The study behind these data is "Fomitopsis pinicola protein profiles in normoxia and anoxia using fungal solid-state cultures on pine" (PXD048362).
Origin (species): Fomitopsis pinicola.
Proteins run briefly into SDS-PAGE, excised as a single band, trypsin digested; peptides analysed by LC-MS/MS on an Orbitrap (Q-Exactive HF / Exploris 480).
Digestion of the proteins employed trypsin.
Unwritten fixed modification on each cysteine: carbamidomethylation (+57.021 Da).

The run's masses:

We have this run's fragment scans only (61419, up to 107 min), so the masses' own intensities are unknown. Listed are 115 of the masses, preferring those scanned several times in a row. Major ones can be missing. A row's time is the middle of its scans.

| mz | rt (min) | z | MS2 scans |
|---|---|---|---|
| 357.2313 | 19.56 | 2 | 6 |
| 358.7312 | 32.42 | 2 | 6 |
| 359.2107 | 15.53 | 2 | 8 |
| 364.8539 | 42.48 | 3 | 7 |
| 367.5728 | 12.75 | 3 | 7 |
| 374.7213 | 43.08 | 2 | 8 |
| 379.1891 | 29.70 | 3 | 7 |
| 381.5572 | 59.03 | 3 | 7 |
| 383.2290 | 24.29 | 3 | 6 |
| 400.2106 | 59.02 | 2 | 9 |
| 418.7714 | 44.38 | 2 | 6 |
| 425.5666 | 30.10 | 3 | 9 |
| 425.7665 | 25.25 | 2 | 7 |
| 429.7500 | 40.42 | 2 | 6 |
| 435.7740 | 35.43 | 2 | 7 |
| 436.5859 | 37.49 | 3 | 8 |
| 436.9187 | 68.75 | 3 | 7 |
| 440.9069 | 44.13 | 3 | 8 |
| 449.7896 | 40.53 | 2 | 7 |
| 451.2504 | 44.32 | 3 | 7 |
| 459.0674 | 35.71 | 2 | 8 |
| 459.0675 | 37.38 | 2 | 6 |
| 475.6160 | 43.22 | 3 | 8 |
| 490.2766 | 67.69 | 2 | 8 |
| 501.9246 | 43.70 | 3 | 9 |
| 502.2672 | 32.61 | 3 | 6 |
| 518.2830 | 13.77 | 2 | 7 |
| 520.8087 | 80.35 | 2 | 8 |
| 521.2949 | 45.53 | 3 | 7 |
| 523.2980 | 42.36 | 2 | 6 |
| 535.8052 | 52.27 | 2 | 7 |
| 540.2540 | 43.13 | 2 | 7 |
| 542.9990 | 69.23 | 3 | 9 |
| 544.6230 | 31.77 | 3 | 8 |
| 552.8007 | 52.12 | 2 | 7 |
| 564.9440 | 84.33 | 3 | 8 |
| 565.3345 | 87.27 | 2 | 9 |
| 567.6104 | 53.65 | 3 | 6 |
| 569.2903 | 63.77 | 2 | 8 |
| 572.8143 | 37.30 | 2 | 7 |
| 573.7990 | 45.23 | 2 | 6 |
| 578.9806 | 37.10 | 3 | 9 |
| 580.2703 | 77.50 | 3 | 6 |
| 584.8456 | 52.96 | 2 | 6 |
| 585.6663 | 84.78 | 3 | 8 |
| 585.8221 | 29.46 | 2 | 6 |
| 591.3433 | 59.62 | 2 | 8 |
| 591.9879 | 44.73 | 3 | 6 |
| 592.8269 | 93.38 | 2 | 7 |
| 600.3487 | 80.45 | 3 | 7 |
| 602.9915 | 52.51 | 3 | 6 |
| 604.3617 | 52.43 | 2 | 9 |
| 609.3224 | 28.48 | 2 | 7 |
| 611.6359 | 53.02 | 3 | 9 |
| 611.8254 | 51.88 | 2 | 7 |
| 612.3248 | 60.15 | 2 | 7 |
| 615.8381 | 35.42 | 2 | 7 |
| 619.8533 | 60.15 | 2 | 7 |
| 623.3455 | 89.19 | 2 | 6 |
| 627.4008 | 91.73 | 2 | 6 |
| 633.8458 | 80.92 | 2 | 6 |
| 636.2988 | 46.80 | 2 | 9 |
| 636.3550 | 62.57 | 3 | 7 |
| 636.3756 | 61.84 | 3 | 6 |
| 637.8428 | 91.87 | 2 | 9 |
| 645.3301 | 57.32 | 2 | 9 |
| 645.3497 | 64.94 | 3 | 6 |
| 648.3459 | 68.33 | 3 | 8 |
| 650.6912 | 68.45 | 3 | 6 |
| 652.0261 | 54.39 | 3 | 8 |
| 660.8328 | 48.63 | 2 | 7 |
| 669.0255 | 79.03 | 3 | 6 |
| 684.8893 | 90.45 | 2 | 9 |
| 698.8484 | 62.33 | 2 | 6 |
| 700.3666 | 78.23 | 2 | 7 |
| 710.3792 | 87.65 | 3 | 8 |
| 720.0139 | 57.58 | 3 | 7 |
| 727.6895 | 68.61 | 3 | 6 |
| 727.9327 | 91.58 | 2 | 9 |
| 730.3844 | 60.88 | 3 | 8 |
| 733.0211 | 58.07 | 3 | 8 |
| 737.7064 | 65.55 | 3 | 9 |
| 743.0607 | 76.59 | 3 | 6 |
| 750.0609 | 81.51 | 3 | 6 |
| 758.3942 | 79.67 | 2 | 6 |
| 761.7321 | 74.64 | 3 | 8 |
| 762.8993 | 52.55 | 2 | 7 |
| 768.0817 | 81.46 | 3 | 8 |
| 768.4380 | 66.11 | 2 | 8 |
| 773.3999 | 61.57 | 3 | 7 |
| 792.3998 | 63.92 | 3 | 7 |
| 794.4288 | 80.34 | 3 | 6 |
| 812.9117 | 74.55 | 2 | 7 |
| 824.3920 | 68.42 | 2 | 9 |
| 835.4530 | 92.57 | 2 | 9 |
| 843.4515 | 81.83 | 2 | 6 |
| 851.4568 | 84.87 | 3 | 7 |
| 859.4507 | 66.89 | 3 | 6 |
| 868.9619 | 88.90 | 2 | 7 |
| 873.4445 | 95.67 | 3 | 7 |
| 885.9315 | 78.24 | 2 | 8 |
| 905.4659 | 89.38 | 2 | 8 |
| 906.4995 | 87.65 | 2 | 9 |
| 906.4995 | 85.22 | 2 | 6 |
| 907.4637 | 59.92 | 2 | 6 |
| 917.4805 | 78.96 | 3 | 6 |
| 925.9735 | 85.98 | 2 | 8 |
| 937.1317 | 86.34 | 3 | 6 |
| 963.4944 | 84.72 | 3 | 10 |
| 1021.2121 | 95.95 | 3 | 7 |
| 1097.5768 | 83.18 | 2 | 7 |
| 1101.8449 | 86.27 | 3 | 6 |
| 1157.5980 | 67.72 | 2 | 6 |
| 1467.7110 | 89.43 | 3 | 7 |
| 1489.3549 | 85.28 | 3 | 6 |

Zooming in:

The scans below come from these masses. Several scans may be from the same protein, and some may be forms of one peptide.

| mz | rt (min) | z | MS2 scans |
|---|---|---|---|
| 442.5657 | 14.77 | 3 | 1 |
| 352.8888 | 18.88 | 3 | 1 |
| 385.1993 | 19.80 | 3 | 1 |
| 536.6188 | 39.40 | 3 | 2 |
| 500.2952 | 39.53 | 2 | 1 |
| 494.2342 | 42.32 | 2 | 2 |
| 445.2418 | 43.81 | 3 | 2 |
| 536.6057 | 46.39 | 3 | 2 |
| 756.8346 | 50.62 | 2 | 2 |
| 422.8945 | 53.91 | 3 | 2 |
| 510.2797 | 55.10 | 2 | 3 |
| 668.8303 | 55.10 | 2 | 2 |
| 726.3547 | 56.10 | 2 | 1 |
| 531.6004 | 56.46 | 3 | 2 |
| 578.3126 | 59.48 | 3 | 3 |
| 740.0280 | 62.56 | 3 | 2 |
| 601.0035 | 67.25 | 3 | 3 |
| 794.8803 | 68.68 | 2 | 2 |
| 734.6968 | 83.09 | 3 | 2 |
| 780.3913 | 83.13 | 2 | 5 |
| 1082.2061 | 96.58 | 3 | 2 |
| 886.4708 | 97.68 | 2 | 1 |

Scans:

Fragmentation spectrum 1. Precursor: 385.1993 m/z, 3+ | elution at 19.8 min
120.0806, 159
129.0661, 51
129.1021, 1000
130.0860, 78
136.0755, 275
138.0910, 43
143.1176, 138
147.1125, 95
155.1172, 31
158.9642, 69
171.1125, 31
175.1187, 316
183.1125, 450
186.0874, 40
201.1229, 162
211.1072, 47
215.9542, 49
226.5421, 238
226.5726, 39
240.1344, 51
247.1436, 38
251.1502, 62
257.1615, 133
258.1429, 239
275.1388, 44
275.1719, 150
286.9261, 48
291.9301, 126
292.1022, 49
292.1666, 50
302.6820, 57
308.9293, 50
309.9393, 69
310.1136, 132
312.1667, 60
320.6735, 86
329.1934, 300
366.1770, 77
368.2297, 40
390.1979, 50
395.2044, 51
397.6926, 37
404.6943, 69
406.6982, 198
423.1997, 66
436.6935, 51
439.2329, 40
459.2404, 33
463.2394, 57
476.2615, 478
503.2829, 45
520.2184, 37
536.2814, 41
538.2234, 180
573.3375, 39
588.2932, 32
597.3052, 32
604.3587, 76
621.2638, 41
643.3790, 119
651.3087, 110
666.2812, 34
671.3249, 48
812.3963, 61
Peaks accounted for: 129.1021 (y_1-H2O), 130.0860 (y_1-NH3), 138.0910 (y_2++), 147.1125 (y_1), 201.1229 (a_2), 211.1072 (b_2-H2O), 257.1615 (y_2-H2O), 258.1429 (y_2-NH3), 275.1719 (y_2), 310.1136 (internal-GDH), 320.6735 (y_5++), 366.1770 (internal-DHI), 390.1979 (y_3), 397.6926 (y_7-H2O++), 406.6982 (y_7++), 423.1997 (internal-LGDH), 463.2394 (y_8++), 503.2829 (y_4), 651.3087 (b_6), 812.3963 (y_7)
Likeliest peptide: EVLGDHIDQK (0.99)
Source protein: Alanine--tRNA ligase (ALA1, S8E422, Fomitopsis schrenkii)

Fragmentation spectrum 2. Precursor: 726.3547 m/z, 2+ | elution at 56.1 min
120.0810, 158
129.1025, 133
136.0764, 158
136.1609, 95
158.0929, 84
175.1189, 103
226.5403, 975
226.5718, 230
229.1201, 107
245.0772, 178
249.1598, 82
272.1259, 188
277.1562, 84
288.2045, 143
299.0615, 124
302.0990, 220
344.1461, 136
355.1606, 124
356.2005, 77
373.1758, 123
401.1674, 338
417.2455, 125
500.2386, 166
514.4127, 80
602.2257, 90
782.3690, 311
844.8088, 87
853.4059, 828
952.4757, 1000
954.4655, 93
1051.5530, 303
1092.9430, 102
Peaks accounted for: 129.1025 (a_2), 136.0764 (immonium Y), 158.0929 (y_1-NH3), 175.1189 (y_1), 229.1201 (internal-EV), 245.0772 (internal-DE), 272.1259 (b_3), 288.2045 (y_2), 302.0990 (internal-GDE), 344.1461 (internal-DEV), 401.1674 (b_4), 417.2455 (y_3), 500.2386 (b_5), 782.3690 (y_6), 853.4059 (y_7), 952.4757 (y_8), 1051.5530 (y_9)
Likeliest peptide: VGDEVVASYDELR (0.99)
Source protein: Alanine--tRNA ligase (ALA1, S8E422, Fomitopsis schrenkii)

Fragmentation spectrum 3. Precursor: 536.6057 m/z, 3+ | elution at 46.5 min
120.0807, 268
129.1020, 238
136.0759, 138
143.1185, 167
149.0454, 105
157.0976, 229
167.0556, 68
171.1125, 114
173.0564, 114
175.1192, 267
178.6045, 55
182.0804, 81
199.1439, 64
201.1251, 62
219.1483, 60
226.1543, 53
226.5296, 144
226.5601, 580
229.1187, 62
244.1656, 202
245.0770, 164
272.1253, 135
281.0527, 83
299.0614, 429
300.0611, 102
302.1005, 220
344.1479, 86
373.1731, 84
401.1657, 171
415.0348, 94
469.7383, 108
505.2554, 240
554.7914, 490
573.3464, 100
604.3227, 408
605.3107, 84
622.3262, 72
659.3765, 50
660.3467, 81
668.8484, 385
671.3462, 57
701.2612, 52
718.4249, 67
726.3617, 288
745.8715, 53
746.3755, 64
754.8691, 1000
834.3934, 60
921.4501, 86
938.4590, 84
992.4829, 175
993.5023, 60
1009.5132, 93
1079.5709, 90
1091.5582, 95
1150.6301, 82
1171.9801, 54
Relative to scan 2, the neutral mass is about 156.10 Da heavier. Recurring here: scan 2's b_3, b_4 and y_1. Moved by the same mass: that scan's y_3 to 573.3464 (y_4 here), y_6 to 938.4590 (y_7 here), y_7 to 1009.5132 (y_8 here).
Peaks accounted for: 129.1020 (a_2), 136.0759 (immonium Y), 143.1185 (internal-VA-CO), 157.0976 (b_2), 171.1125 (internal-VA), 173.0564 (internal-GD), 175.1192 (y_1), 199.1439 (internal-VV), 201.1251 (internal-EV-CO), 229.1187 (internal-EV), 245.0770 (internal-DE), 272.1253 (b_3), 302.1005 (internal-GDE), 344.1479 (internal-DEV), 373.1731 (a_4), 401.1657 (b_4), 469.7383 (y_7++), 505.2554 (y_8++), 554.7914 (y_9++), 573.3464 (y_4), 604.3227 (y_10++), 668.8484 (y_11++), 671.3462 (y_5-NH3), 726.3617 (y_12++), 745.8715 (y_13-H2O++), 746.3755 (y_13-H2O++ 13C), 754.8691 (y_13++), 921.4501 (y_7-NH3), 938.4590 (y_7), 992.4829 (y_8-NH3), 1009.5132 (y_8), 1091.5582 (y_9-NH3)
Likeliest peptide: VGDEVVASYDELRR (0.99)
Source protein: Alanine--tRNA ligase (ALA1, S8E422, Fomitopsis schrenkii)

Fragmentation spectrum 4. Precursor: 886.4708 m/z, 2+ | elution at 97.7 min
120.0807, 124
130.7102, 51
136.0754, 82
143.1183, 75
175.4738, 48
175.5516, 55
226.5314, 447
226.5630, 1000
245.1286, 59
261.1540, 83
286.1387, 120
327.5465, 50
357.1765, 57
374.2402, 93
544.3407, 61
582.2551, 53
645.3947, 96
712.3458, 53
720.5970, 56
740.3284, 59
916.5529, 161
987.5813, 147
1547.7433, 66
Peaks accounted for: 143.1183 (a_2), 261.1540 (y_3), 286.1387 (b_3), 357.1765 (b_4), 374.2402 (y_4), 544.3407 (y_6), 582.2551 (b_6-NH3), 645.3947 (y_7), 916.5529 (y_10), 987.5813 (y_11)
Likeliest peptide: GLDANQWAATVTGLIGGK (0.90)
Source protein: Alanine--tRNA ligase (ALA1, S8E422, Fomitopsis schrenkii)

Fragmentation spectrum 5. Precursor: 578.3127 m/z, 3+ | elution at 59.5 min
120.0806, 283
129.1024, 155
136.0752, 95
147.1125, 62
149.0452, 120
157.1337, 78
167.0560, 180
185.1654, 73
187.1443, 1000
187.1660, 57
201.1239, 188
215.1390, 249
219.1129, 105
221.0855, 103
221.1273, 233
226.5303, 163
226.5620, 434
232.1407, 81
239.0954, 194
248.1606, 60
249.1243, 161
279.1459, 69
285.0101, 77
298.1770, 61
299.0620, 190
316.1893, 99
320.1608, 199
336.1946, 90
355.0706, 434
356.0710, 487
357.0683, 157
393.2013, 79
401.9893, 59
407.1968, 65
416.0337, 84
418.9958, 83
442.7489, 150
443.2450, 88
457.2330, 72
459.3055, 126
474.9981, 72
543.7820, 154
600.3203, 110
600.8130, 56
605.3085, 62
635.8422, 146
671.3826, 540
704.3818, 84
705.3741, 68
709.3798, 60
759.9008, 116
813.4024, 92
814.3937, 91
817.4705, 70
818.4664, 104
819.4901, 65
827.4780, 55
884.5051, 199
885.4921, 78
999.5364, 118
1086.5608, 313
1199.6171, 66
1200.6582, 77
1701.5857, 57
Peaks accounted for: 120.0806 (immonium F), 187.1443 (a_2), 201.1239 (internal-LS), 215.1390 (b_2), 219.1129 (internal-FA), 221.1273 (internal-TF-CO), 232.1407 (y_2), 249.1243 (internal-TF), 298.1770 (b_3-H2O), 316.1893 (b_3), 320.1608 (internal-TFA), 336.1946 (y_6++), 442.7489 (y_9++), 459.3055 (y_4), 543.7820 (y_11++), 600.3203 (y_12++), 635.8422 (y_13++), 671.3826 (y_6), 709.3798 (y_14++), 759.9008 (y_15++), 827.4780 (y_8), 884.5051 (y_9), 999.5364 (y_10), 1086.5608 (y_11), 1199.6171 (y_12)
Likeliest peptide: TLTFALSDGGVPDKVGR (0.99)
Source protein: Alanine--tRNA ligase (ALA1, S8E422, Fomitopsis schrenkii)

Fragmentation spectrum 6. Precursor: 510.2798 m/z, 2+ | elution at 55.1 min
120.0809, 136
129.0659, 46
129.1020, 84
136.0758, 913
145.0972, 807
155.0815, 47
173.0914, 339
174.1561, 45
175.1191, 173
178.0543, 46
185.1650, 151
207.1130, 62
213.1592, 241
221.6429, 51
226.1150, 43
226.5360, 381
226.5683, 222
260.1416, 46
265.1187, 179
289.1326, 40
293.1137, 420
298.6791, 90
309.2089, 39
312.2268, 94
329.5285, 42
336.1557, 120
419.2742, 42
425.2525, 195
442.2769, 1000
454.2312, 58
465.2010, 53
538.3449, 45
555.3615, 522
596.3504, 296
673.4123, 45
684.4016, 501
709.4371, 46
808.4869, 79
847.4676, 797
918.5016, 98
Peaks accounted for: 136.0758 (immonium Y), 145.0972 (a_2), 155.0815 (b_2-H2O), 173.0914 (b_2), 175.1191 (y_1), 221.6429 (y_4++), 265.1187 (internal-YE-CO), 293.1137 (internal-YE), 336.1557 (b_3), 425.2525 (y_4-NH3), 442.2769 (y_4), 465.2010 (b_4), 555.3615 (y_5), 684.4016 (y_6), 847.4676 (y_7), 918.5016 (y_8)
Likeliest peptide: TAYEIPGLR (0.99)
Source protein: Alanine--tRNA ligase (ALA1, S8E422, Fomitopsis schrenkii)

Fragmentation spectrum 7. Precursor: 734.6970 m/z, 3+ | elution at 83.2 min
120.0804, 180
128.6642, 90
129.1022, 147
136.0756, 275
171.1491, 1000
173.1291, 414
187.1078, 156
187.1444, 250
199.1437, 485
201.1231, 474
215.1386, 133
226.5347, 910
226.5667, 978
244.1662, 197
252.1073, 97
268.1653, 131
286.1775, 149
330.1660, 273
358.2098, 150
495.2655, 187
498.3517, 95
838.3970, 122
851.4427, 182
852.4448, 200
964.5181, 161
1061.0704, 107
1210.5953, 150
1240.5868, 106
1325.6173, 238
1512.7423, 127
Peaks accounted for: 129.1022 (y_1-H2O), 136.0756 (immonium Y), 171.1491 (a_2), 173.1291 (internal-SL-CO), 187.1078 (internal-VS), 199.1437 (b_2), 201.1231 (internal-SL), 244.1662 (y_2), 252.1073 (internal-HN), 268.1653 (b_3-H2O), 286.1775 (b_3), 330.1660 (internal-SLE), 358.2098 (y_3), 495.2655 (y_4), 851.4427 (y_7), 852.4448 (y_7 13C), 964.5181 (y_8), 1210.5953 (y_10), 1325.6173 (y_11)
Likeliest peptide: VVSLEYSVDDMLQDIHNPK (0.99)
Source protein: Alanine--tRNA ligase (ALA1, S8E422, Fomitopsis schrenkii)

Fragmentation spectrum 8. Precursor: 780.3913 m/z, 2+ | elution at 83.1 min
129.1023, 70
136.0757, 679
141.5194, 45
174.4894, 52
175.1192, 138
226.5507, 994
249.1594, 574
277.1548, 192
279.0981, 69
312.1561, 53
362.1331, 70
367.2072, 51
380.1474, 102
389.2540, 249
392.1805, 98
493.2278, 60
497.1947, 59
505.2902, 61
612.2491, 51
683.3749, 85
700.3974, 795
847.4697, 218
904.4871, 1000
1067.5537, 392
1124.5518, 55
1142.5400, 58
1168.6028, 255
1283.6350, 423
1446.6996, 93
Peaks accounted for: 136.0757 (immonium Y), 175.1192 (y_1), 249.1594 (a_2), 277.1548 (b_2), 279.0981 (internal-YD), 312.1561 (internal-PVD), 362.1331 (internal-YDT-H2O), 380.1474 (internal-YDT), 389.2540 (y_3), 392.1805 (b_3), 493.2278 (b_4), 683.3749 (y_6-NH3), 700.3974 (y_6), 847.4697 (y_7), 904.4871 (y_8), 1067.5537 (y_9), 1168.6028 (y_10), 1283.6350 (y_11), 1446.6996 (y_12)
Likeliest peptide: LYDTYGFPVDLTR (0.99)
Source protein: Alanine--tRNA ligase (ALA1, S8E422, Fomitopsis schrenkii)

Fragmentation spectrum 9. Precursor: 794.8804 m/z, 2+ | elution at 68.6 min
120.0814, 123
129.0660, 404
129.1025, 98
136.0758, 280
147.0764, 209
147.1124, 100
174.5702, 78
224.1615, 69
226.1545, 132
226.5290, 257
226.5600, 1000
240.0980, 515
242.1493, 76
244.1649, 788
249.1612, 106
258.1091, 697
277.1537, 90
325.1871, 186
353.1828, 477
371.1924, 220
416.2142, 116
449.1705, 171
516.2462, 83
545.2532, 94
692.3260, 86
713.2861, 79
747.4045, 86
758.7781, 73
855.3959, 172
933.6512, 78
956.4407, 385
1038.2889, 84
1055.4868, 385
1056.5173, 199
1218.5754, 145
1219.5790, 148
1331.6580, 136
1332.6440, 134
Peaks accounted for: 120.0814 (immonium F), 129.1025 (y_1-H2O), 136.0758 (immonium Y), 147.1124 (y_1), 226.1545 (y_2-H2O), 240.0980 (b_2-H2O), 242.1493 (internal-QL), 244.1649 (y_2), 249.1612 (internal-LY-CO), 258.1091 (b_2), 277.1537 (internal-LY), 353.1828 (b_3-H2O), 371.1924 (b_3), 416.2142 (y_4), 449.1705 (internal-FEGD), 516.2462 (b_4-H2O), 545.2532 (y_5), 692.3260 (y_6), 855.3959 (y_7), 956.4407 (y_8), 1055.4868 (y_9), 1218.5754 (y_10), 1219.5790 (y_10 13C), 1331.6580 (y_11)
Likeliest peptide: EQLYVTYFEGDPK (0.99)
Source protein: Alanine--tRNA ligase (ALA1, S8E422, Fomitopsis schrenkii)

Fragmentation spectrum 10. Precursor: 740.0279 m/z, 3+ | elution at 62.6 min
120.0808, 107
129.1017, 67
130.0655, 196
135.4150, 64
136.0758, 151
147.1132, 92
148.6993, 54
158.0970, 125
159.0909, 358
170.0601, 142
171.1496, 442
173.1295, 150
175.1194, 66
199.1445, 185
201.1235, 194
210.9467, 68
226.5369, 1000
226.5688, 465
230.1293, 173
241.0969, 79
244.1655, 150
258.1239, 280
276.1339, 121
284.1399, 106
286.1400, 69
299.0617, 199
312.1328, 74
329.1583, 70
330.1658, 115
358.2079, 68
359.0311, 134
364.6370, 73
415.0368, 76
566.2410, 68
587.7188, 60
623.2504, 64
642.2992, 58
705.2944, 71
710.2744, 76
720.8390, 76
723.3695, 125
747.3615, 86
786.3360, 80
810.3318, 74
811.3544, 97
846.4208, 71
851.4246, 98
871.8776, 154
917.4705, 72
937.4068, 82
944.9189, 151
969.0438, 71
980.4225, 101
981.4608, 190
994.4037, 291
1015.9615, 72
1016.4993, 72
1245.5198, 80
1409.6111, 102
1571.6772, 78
Compared with scan 7, the neutral mass is about 15.99 Da heavier. Shared peaks include that scan's b_2, y_2, y_3 and y_7.
Peaks accounted for: 129.1017 (y_1-H2O), 136.0758 (immonium Y), 147.1132 (y_1), 171.1496 (a_2), 199.1445 (b_2), 244.1655 (y_2), 358.2079 (y_3), 720.8390 (y_12++), 723.3695 (y_6), 851.4246 (y_7)
Likeliest peptide: VVSLEYSVDDM(+15.99)LQDIHNPK (0.90)
Source protein: Alanine--tRNA ligase (ALA1, S8E422, Fomitopsis schrenkii)

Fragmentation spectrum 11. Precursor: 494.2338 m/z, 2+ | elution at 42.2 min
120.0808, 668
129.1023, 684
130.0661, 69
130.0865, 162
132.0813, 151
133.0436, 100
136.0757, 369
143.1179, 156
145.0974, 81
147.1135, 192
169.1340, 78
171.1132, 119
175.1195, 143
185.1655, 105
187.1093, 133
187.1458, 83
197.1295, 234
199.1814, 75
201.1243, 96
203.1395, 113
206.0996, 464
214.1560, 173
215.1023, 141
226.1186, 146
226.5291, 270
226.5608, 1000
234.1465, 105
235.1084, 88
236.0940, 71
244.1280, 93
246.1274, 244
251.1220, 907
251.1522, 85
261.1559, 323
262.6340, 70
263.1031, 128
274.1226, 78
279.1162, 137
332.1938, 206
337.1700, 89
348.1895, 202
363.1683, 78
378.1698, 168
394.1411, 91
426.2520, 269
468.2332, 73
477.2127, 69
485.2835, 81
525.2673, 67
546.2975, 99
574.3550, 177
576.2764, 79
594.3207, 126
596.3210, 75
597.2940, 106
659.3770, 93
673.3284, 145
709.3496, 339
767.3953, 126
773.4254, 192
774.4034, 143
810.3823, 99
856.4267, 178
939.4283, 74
Peaks accounted for: 120.0808 (immonium F), 129.1023 (y_1-H2O), 130.0865 (y_1-NH3), 136.0757 (immonium Y), 147.1135 (y_1), 244.1280 (y_2-NH3), 251.1220 (a_2), 261.1559 (y_2), 279.1162 (b_2), 332.1938 (y_3), 394.1411 (b_3), 594.3207 (y_5), 709.3496 (y_6), 856.4267 (y_7)
Likeliest peptide: MFDVYANK (0.99)
Source protein: Alanine--tRNA ligase (ALA1, S8E422, Fomitopsis schrenkii)

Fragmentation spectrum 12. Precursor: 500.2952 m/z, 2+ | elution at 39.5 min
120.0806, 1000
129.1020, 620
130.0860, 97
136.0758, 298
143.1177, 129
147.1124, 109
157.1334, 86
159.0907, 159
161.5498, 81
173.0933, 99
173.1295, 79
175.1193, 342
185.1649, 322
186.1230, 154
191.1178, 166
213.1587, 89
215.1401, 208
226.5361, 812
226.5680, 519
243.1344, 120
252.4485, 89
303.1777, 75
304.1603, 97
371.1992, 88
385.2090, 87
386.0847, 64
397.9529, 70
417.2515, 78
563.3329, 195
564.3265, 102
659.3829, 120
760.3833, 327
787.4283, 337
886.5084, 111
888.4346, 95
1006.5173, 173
Peaks accounted for: 175.1193 (y_1), 185.1649 (a_2), 213.1587 (b_2), 304.1603 (y_2), 385.2090 (y_6-H2O++), 417.2515 (y_3), 659.3829 (y_5), 787.4283 (y_6), 886.5084 (y_7)
Likeliest peptide: IVQELIER (0.99)
Source protein: Uncharacterized protein (FOMPIDRAFT_1161101, S8EFB5, Fomitopsis schrenkii)

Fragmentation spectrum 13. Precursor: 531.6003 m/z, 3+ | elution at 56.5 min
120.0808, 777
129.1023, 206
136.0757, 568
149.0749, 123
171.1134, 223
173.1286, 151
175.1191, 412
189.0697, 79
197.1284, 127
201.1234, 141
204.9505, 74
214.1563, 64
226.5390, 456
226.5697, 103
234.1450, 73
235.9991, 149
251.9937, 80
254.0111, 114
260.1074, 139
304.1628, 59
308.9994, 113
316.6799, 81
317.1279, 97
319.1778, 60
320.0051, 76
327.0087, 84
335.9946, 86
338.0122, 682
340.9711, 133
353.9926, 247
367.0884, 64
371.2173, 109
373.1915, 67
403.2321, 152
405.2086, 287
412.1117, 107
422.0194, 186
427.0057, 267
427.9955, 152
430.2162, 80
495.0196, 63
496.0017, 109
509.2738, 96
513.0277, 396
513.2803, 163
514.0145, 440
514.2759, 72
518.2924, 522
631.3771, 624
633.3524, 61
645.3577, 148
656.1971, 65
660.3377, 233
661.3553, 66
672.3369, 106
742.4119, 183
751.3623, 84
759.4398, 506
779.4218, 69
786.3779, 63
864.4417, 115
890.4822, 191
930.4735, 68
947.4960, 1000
Peaks accounted for: 120.0808 (b_2-NH3++), 129.1023 (y_1-H2O), 136.0757 (immonium Y), 234.1450 (y_2), 509.2738 (y_4), 513.2803 (b_4), 660.3377 (b_5), 672.3369 (y_5), 786.3779 (y_6)
Likeliest peptide: VRQEFFNYFQSK (0.99)
Source protein: Alanine--tRNA ligase (ALA1, S8E422, Fomitopsis schrenkii)
Likely interfering peptide: IGMQLLTER (2+, m/z 530.79): 171.1134 (b_2), 175.1191 (y_1), 304.1628 (y_2), 405.2086 (y_3), 518.2924 (y_4), 631.3771 (y_5), 759.4398 (y_6), 890.4822 (y_7), 947.4960 (y_8)

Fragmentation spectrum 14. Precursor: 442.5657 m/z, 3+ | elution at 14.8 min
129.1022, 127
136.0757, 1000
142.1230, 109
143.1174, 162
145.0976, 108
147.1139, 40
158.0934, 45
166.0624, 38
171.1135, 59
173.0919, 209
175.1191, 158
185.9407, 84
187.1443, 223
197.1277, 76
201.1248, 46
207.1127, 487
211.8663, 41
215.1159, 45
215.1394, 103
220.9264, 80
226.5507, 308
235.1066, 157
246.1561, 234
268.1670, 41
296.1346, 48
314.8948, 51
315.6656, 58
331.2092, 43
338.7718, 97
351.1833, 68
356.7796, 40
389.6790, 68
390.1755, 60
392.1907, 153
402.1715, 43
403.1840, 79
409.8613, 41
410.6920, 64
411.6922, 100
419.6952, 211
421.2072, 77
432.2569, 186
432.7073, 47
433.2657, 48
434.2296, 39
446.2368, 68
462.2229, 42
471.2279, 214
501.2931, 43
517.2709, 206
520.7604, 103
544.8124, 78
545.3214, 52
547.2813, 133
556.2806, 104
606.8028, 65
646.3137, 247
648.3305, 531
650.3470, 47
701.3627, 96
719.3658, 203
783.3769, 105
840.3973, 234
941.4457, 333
Peaks accounted for: 158.0934 (y_1-NH3), 175.1191 (y_1), 187.1443 (a_2), 197.1277 (b_2-H2O), 215.1394 (b_2), 246.1561 (y_2), 268.1670 (b_3-H2O), 296.1346 (internal-TGH), 392.1907 (y_7++), 411.6922 (y_8-H2O++), 446.2368 (y_4), 462.2229 (y_9-H2O++), 471.2279 (y_9++), 517.2709 (y_5), 520.7604 (y_10++), 556.2806 (y_11++), 606.8028 (y_12++), 646.3137 (y_6), 783.3769 (y_7), 840.3973 (y_8), 941.4457 (y_9)
Likeliest peptide: ITAVTGHEAAEAR (0.99)
Source protein: Alanine--tRNA ligase (ALA1, S8E422, Fomitopsis schrenkii)

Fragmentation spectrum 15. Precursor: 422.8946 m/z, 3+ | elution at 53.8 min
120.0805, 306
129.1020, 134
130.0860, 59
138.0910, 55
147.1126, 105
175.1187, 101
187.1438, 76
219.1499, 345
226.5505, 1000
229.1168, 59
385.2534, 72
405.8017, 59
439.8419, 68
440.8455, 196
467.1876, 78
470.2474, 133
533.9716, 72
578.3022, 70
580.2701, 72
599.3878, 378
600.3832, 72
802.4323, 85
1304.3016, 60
Peaks accounted for: 129.1020 (y_1-H2O), 130.0860 (y_1-NH3), 147.1126 (y_1), 229.1168 (b_2), 470.2474 (y_8++), 580.2701 (b_5), 802.4323 (y_7)
Likeliest peptide: LDVHDIANLEK (0.90)
Source protein: Alanine--tRNA ligase (ALA1, S8E422, Fomitopsis schrenkii)

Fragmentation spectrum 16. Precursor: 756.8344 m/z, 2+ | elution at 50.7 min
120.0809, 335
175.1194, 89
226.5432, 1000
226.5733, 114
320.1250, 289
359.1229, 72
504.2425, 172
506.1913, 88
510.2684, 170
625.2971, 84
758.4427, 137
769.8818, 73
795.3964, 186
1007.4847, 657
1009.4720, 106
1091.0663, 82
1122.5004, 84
Peaks accounted for: 120.0809 (immonium F), 175.1194 (y_1), 320.1250 (b_3), 359.1229 (internal-GDAD), 504.2425 (y_9++), 506.1913 (b_5), 510.2684 (y_4), 625.2971 (y_5), 795.3964 (y_7), 1007.4847 (y_9), 1122.5004 (y_10)
Likeliest peptide: FGDADPDGIDTAYR (0.99)
Source protein: Alanine--tRNA ligase (ALA1, S8E422, Fomitopsis schrenkii)

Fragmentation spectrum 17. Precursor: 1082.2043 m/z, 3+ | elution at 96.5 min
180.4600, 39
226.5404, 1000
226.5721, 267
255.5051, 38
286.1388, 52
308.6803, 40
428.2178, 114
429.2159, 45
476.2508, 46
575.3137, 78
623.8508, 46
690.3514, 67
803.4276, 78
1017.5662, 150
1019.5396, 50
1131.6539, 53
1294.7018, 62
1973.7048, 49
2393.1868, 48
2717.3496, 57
Peaks accounted for: 428.2178 (b_5), 429.2159 (internal-NKDA), 476.2508 (y_5), 575.3137 (y_6), 690.3514 (y_7), 803.4276 (y_8), 1017.5662 (y_10)
Likeliest peptide: AAVDAVQEYFQTNKDAEAYITILDVSGNAK (0.60) or none of these (0.40)
Source protein: Alanine--tRNA ligase (ALA1, S8E422, Fomitopsis schrenkii), if the peptide is right

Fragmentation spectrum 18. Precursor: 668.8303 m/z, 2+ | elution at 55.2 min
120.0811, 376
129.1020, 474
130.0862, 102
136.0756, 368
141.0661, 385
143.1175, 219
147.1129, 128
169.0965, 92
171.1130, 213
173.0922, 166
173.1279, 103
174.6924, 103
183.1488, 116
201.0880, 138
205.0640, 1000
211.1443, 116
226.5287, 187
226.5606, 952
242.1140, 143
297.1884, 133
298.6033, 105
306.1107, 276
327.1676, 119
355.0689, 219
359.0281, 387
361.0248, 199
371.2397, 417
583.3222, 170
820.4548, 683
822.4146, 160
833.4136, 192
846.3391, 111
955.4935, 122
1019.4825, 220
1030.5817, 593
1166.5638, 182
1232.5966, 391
Peaks accounted for: 120.0811 (immonium F), 136.0756 (immonium Y), 143.1175 (a_2), 171.1130 (b_2), 371.2397 (y_3), 583.3222 (y_5), 833.4136 (y_7), 1019.4825 (y_9), 1166.5638 (y_10)
Likeliest peptide: AVFGESYPDPVR (0.90)
Source protein: Alanine--tRNA ligase (ALA1, S8E422, Fomitopsis schrenkii)

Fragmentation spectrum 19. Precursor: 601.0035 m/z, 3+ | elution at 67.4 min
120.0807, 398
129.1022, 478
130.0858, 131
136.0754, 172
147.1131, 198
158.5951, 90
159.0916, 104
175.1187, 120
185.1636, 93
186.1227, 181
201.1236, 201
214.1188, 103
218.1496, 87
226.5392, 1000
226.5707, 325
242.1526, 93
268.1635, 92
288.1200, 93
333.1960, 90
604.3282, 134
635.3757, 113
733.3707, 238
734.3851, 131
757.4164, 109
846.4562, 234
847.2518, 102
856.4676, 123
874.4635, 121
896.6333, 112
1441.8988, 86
Peaks accounted for: 129.1022 (y_1-H2O), 130.0858 (y_1-NH3), 147.1131 (y_1), 201.1236 (y_2-NH3), 218.1496 (y_2), 288.1200 (b_3), 604.3282 (y_6), 733.3707 (y_7), 757.4164 (b_7), 846.4562 (y_8), 856.4676 (b_8)
Likeliest peptide: TGEIKDLVVIEESGIAK (0.99)
Source protein: Alanine--tRNA ligase (ALA1, S8E422, Fomitopsis schrenkii)

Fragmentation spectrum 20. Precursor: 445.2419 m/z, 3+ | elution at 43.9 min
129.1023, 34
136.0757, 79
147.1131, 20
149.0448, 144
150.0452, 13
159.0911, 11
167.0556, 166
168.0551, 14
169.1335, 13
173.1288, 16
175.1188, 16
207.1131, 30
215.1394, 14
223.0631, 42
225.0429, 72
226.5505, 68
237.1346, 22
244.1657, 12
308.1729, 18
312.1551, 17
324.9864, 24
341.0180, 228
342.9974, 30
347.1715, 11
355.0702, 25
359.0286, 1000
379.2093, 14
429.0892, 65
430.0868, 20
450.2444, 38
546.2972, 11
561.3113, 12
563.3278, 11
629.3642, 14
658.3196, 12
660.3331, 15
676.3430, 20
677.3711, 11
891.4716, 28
Peaks accounted for: 159.0911 (immonium W), 175.1188 (y_1), 215.1394 (a_2), 312.1551 (b_3-H2O), 546.2972 (y_9++), 561.3113 (y_4), 676.3430 (y_5), 891.4716 (y_7)
Likeliest peptide: IESISKDWISR (0.90)
Source protein: Alanine--tRNA ligase (ALA1, S8E422, Fomitopsis schrenkii)

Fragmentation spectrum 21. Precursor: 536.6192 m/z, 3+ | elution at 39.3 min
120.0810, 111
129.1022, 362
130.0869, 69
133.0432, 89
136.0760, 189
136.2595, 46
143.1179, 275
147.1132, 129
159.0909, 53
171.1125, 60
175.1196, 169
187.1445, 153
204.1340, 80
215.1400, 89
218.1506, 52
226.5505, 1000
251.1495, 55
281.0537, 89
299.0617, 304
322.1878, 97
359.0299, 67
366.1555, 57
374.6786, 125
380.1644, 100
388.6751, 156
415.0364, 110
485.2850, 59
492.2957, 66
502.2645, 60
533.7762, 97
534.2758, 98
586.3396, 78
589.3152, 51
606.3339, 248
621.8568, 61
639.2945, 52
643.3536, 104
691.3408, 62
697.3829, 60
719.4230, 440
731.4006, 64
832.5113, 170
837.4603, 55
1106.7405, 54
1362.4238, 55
Peaks accounted for: 120.0810 (immonium F), 175.1196 (y_1), 366.1555 (b_3), 380.1644 (b_7-NH3++), 388.6751 (b_7++), 485.2850 (y_8++), 492.2957 (y_4), 589.3152 (y_5-NH3), 606.3339 (y_5), 621.8568 (y_11++), 639.2945 (b_6), 719.4230 (y_6), 832.5113 (y_7)
Likeliest peptide: NNHTATHILNFGLR (0.99)
Source protein: Alanine--tRNA ligase (ALA1, S8E422, Fomitopsis schrenkii)

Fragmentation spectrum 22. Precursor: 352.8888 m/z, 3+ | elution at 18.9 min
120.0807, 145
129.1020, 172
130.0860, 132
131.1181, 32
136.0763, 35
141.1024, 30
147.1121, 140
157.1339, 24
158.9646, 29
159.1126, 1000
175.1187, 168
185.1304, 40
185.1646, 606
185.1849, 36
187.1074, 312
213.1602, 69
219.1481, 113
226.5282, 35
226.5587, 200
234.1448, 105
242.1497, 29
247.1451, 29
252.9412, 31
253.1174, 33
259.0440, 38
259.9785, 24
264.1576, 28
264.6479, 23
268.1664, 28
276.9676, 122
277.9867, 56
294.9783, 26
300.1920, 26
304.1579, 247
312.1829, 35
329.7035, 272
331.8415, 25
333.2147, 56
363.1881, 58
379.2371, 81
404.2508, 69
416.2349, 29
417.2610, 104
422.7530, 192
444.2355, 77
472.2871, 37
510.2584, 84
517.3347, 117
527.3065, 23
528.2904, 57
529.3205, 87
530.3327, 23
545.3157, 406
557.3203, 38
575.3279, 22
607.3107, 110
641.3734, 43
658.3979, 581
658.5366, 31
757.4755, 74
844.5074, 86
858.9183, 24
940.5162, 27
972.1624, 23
Peaks accounted for: 159.1126 (internal-VS-CO), 175.1187 (y_1), 185.1646 (a_2), 187.1074 (internal-VS), 213.1602 (b_2), 242.1497 (internal-IQ), 264.6479 (y_4-NH3++), 300.1920 (b_3), 329.7035 (y_5++), 379.2371 (y_6++), 417.2610 (y_3), 422.7530 (y_7++), 472.2871 (y_8++), 527.3065 (y_4-H2O), 528.2904 (y_4-NH3), 545.3157 (y_4), 641.3734 (y_5-NH3), 658.3979 (y_5), 757.4755 (y_6), 844.5074 (y_7)
Likeliest peptide: LVSVIQNKR (0.99)
Source protein: Alanine--tRNA ligase (ALA1, S8E422, Fomitopsis schrenkii)

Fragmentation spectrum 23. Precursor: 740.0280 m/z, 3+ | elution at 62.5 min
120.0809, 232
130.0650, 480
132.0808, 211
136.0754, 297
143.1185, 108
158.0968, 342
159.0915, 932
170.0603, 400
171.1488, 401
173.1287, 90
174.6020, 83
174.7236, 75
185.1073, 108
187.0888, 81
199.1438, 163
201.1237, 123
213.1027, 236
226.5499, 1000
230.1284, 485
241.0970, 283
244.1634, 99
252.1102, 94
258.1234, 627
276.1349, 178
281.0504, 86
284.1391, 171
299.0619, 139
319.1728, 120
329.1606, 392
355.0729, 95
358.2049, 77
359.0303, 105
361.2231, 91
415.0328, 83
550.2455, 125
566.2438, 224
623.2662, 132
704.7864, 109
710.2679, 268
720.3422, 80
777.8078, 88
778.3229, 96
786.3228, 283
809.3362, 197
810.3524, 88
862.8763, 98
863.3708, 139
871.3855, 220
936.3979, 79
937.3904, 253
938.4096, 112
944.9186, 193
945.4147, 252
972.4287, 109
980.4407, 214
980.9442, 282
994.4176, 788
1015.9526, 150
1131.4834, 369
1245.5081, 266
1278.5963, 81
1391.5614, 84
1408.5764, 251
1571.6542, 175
Same precursor as scan 10 and at about the same time. Recurring here: scan 10's b_2, y_2 and y_3.
Peaks accounted for: 136.0754 (immonium Y), 171.1488 (a_2), 199.1438 (b_2), 244.1634 (y_2), 358.2049 (y_3)
Likeliest peptide: VVSLEYSVDDM(+15.99)LQDIHNPK (0.60) or none of these (0.40)
Source protein: Alanine--tRNA ligase (ALA1, S8E422, Fomitopsis schrenkii), if the peptide is right

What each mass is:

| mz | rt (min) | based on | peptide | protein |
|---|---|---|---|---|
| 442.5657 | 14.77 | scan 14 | ITAVTGHEAAEAR | ALA1 |
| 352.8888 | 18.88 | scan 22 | LVSVIQNKR | ALA1 |
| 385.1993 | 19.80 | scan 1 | EVLGDHIDQK | ALA1 |
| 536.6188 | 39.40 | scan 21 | NNHTATHILNFGLR | ALA1 |
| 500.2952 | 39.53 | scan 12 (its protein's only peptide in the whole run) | IVQELIER | Uncharacterized protein (S8EFB5) (rests on one peptide) |
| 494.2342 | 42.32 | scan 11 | MFDVYANK | ALA1 |
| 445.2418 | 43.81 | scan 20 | IESISKDWISR | ALA1 |
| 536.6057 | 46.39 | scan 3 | VGDEVVASYDELRR | ALA1 |
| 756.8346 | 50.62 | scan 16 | FGDADPDGIDTAYR | ALA1 |
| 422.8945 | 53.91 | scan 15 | LDVHDIANLEK | ALA1 |
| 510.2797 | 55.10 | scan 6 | TAYEIPGLR | ALA1 |
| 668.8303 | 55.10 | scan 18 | AVFGESYPDPVR | ALA1 |
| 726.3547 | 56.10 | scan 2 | VGDEVVASYDELR | ALA1 |
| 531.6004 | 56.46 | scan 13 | VRQEFFNYFQSK | ALA1 |
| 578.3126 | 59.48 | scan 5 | TLTFALSDGGVPDKVGR | ALA1 |
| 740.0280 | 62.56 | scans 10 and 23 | VVSLEYSVDDM(+15.99)LQDIHNPK | ALA1 |
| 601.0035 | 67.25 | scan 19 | TGEIKDLVVIEESGIAK | ALA1 |
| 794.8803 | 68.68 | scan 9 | EQLYVTYFEGDPK | ALA1 |
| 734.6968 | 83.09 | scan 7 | VVSLEYSVDDMLQDIHNPK | ALA1 |
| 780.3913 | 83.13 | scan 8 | LYDTYGFPVDLTR | ALA1 |
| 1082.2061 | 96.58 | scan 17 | AAVDAVQEYFQTNKDAEAYITILDVSGNAK (uncertain) | ALA1, if the peptide is right |
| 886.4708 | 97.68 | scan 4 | GLDANQWAATVTGLIGGK | ALA1 |

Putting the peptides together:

- Scans 1, 2, 3, 4, 5, 6, 7, 8, 9, 10, 11, 13, 14, 15, 16, 18, 19, 20, 21 and 22: 19 peptides of Alanine--tRNA ligase (ALA1, S8E422, Fomitopsis schrenkii). These scans cover residues 14-25, 135-147, 251-259, 287-300, 308-324, 397-404, 421-433, 473-483, 583-596, 601-624, 651-661, 674-713, 730-746, 751-763 and 904-921 of its 958 residues. Scans 17 and 23 may belong here too.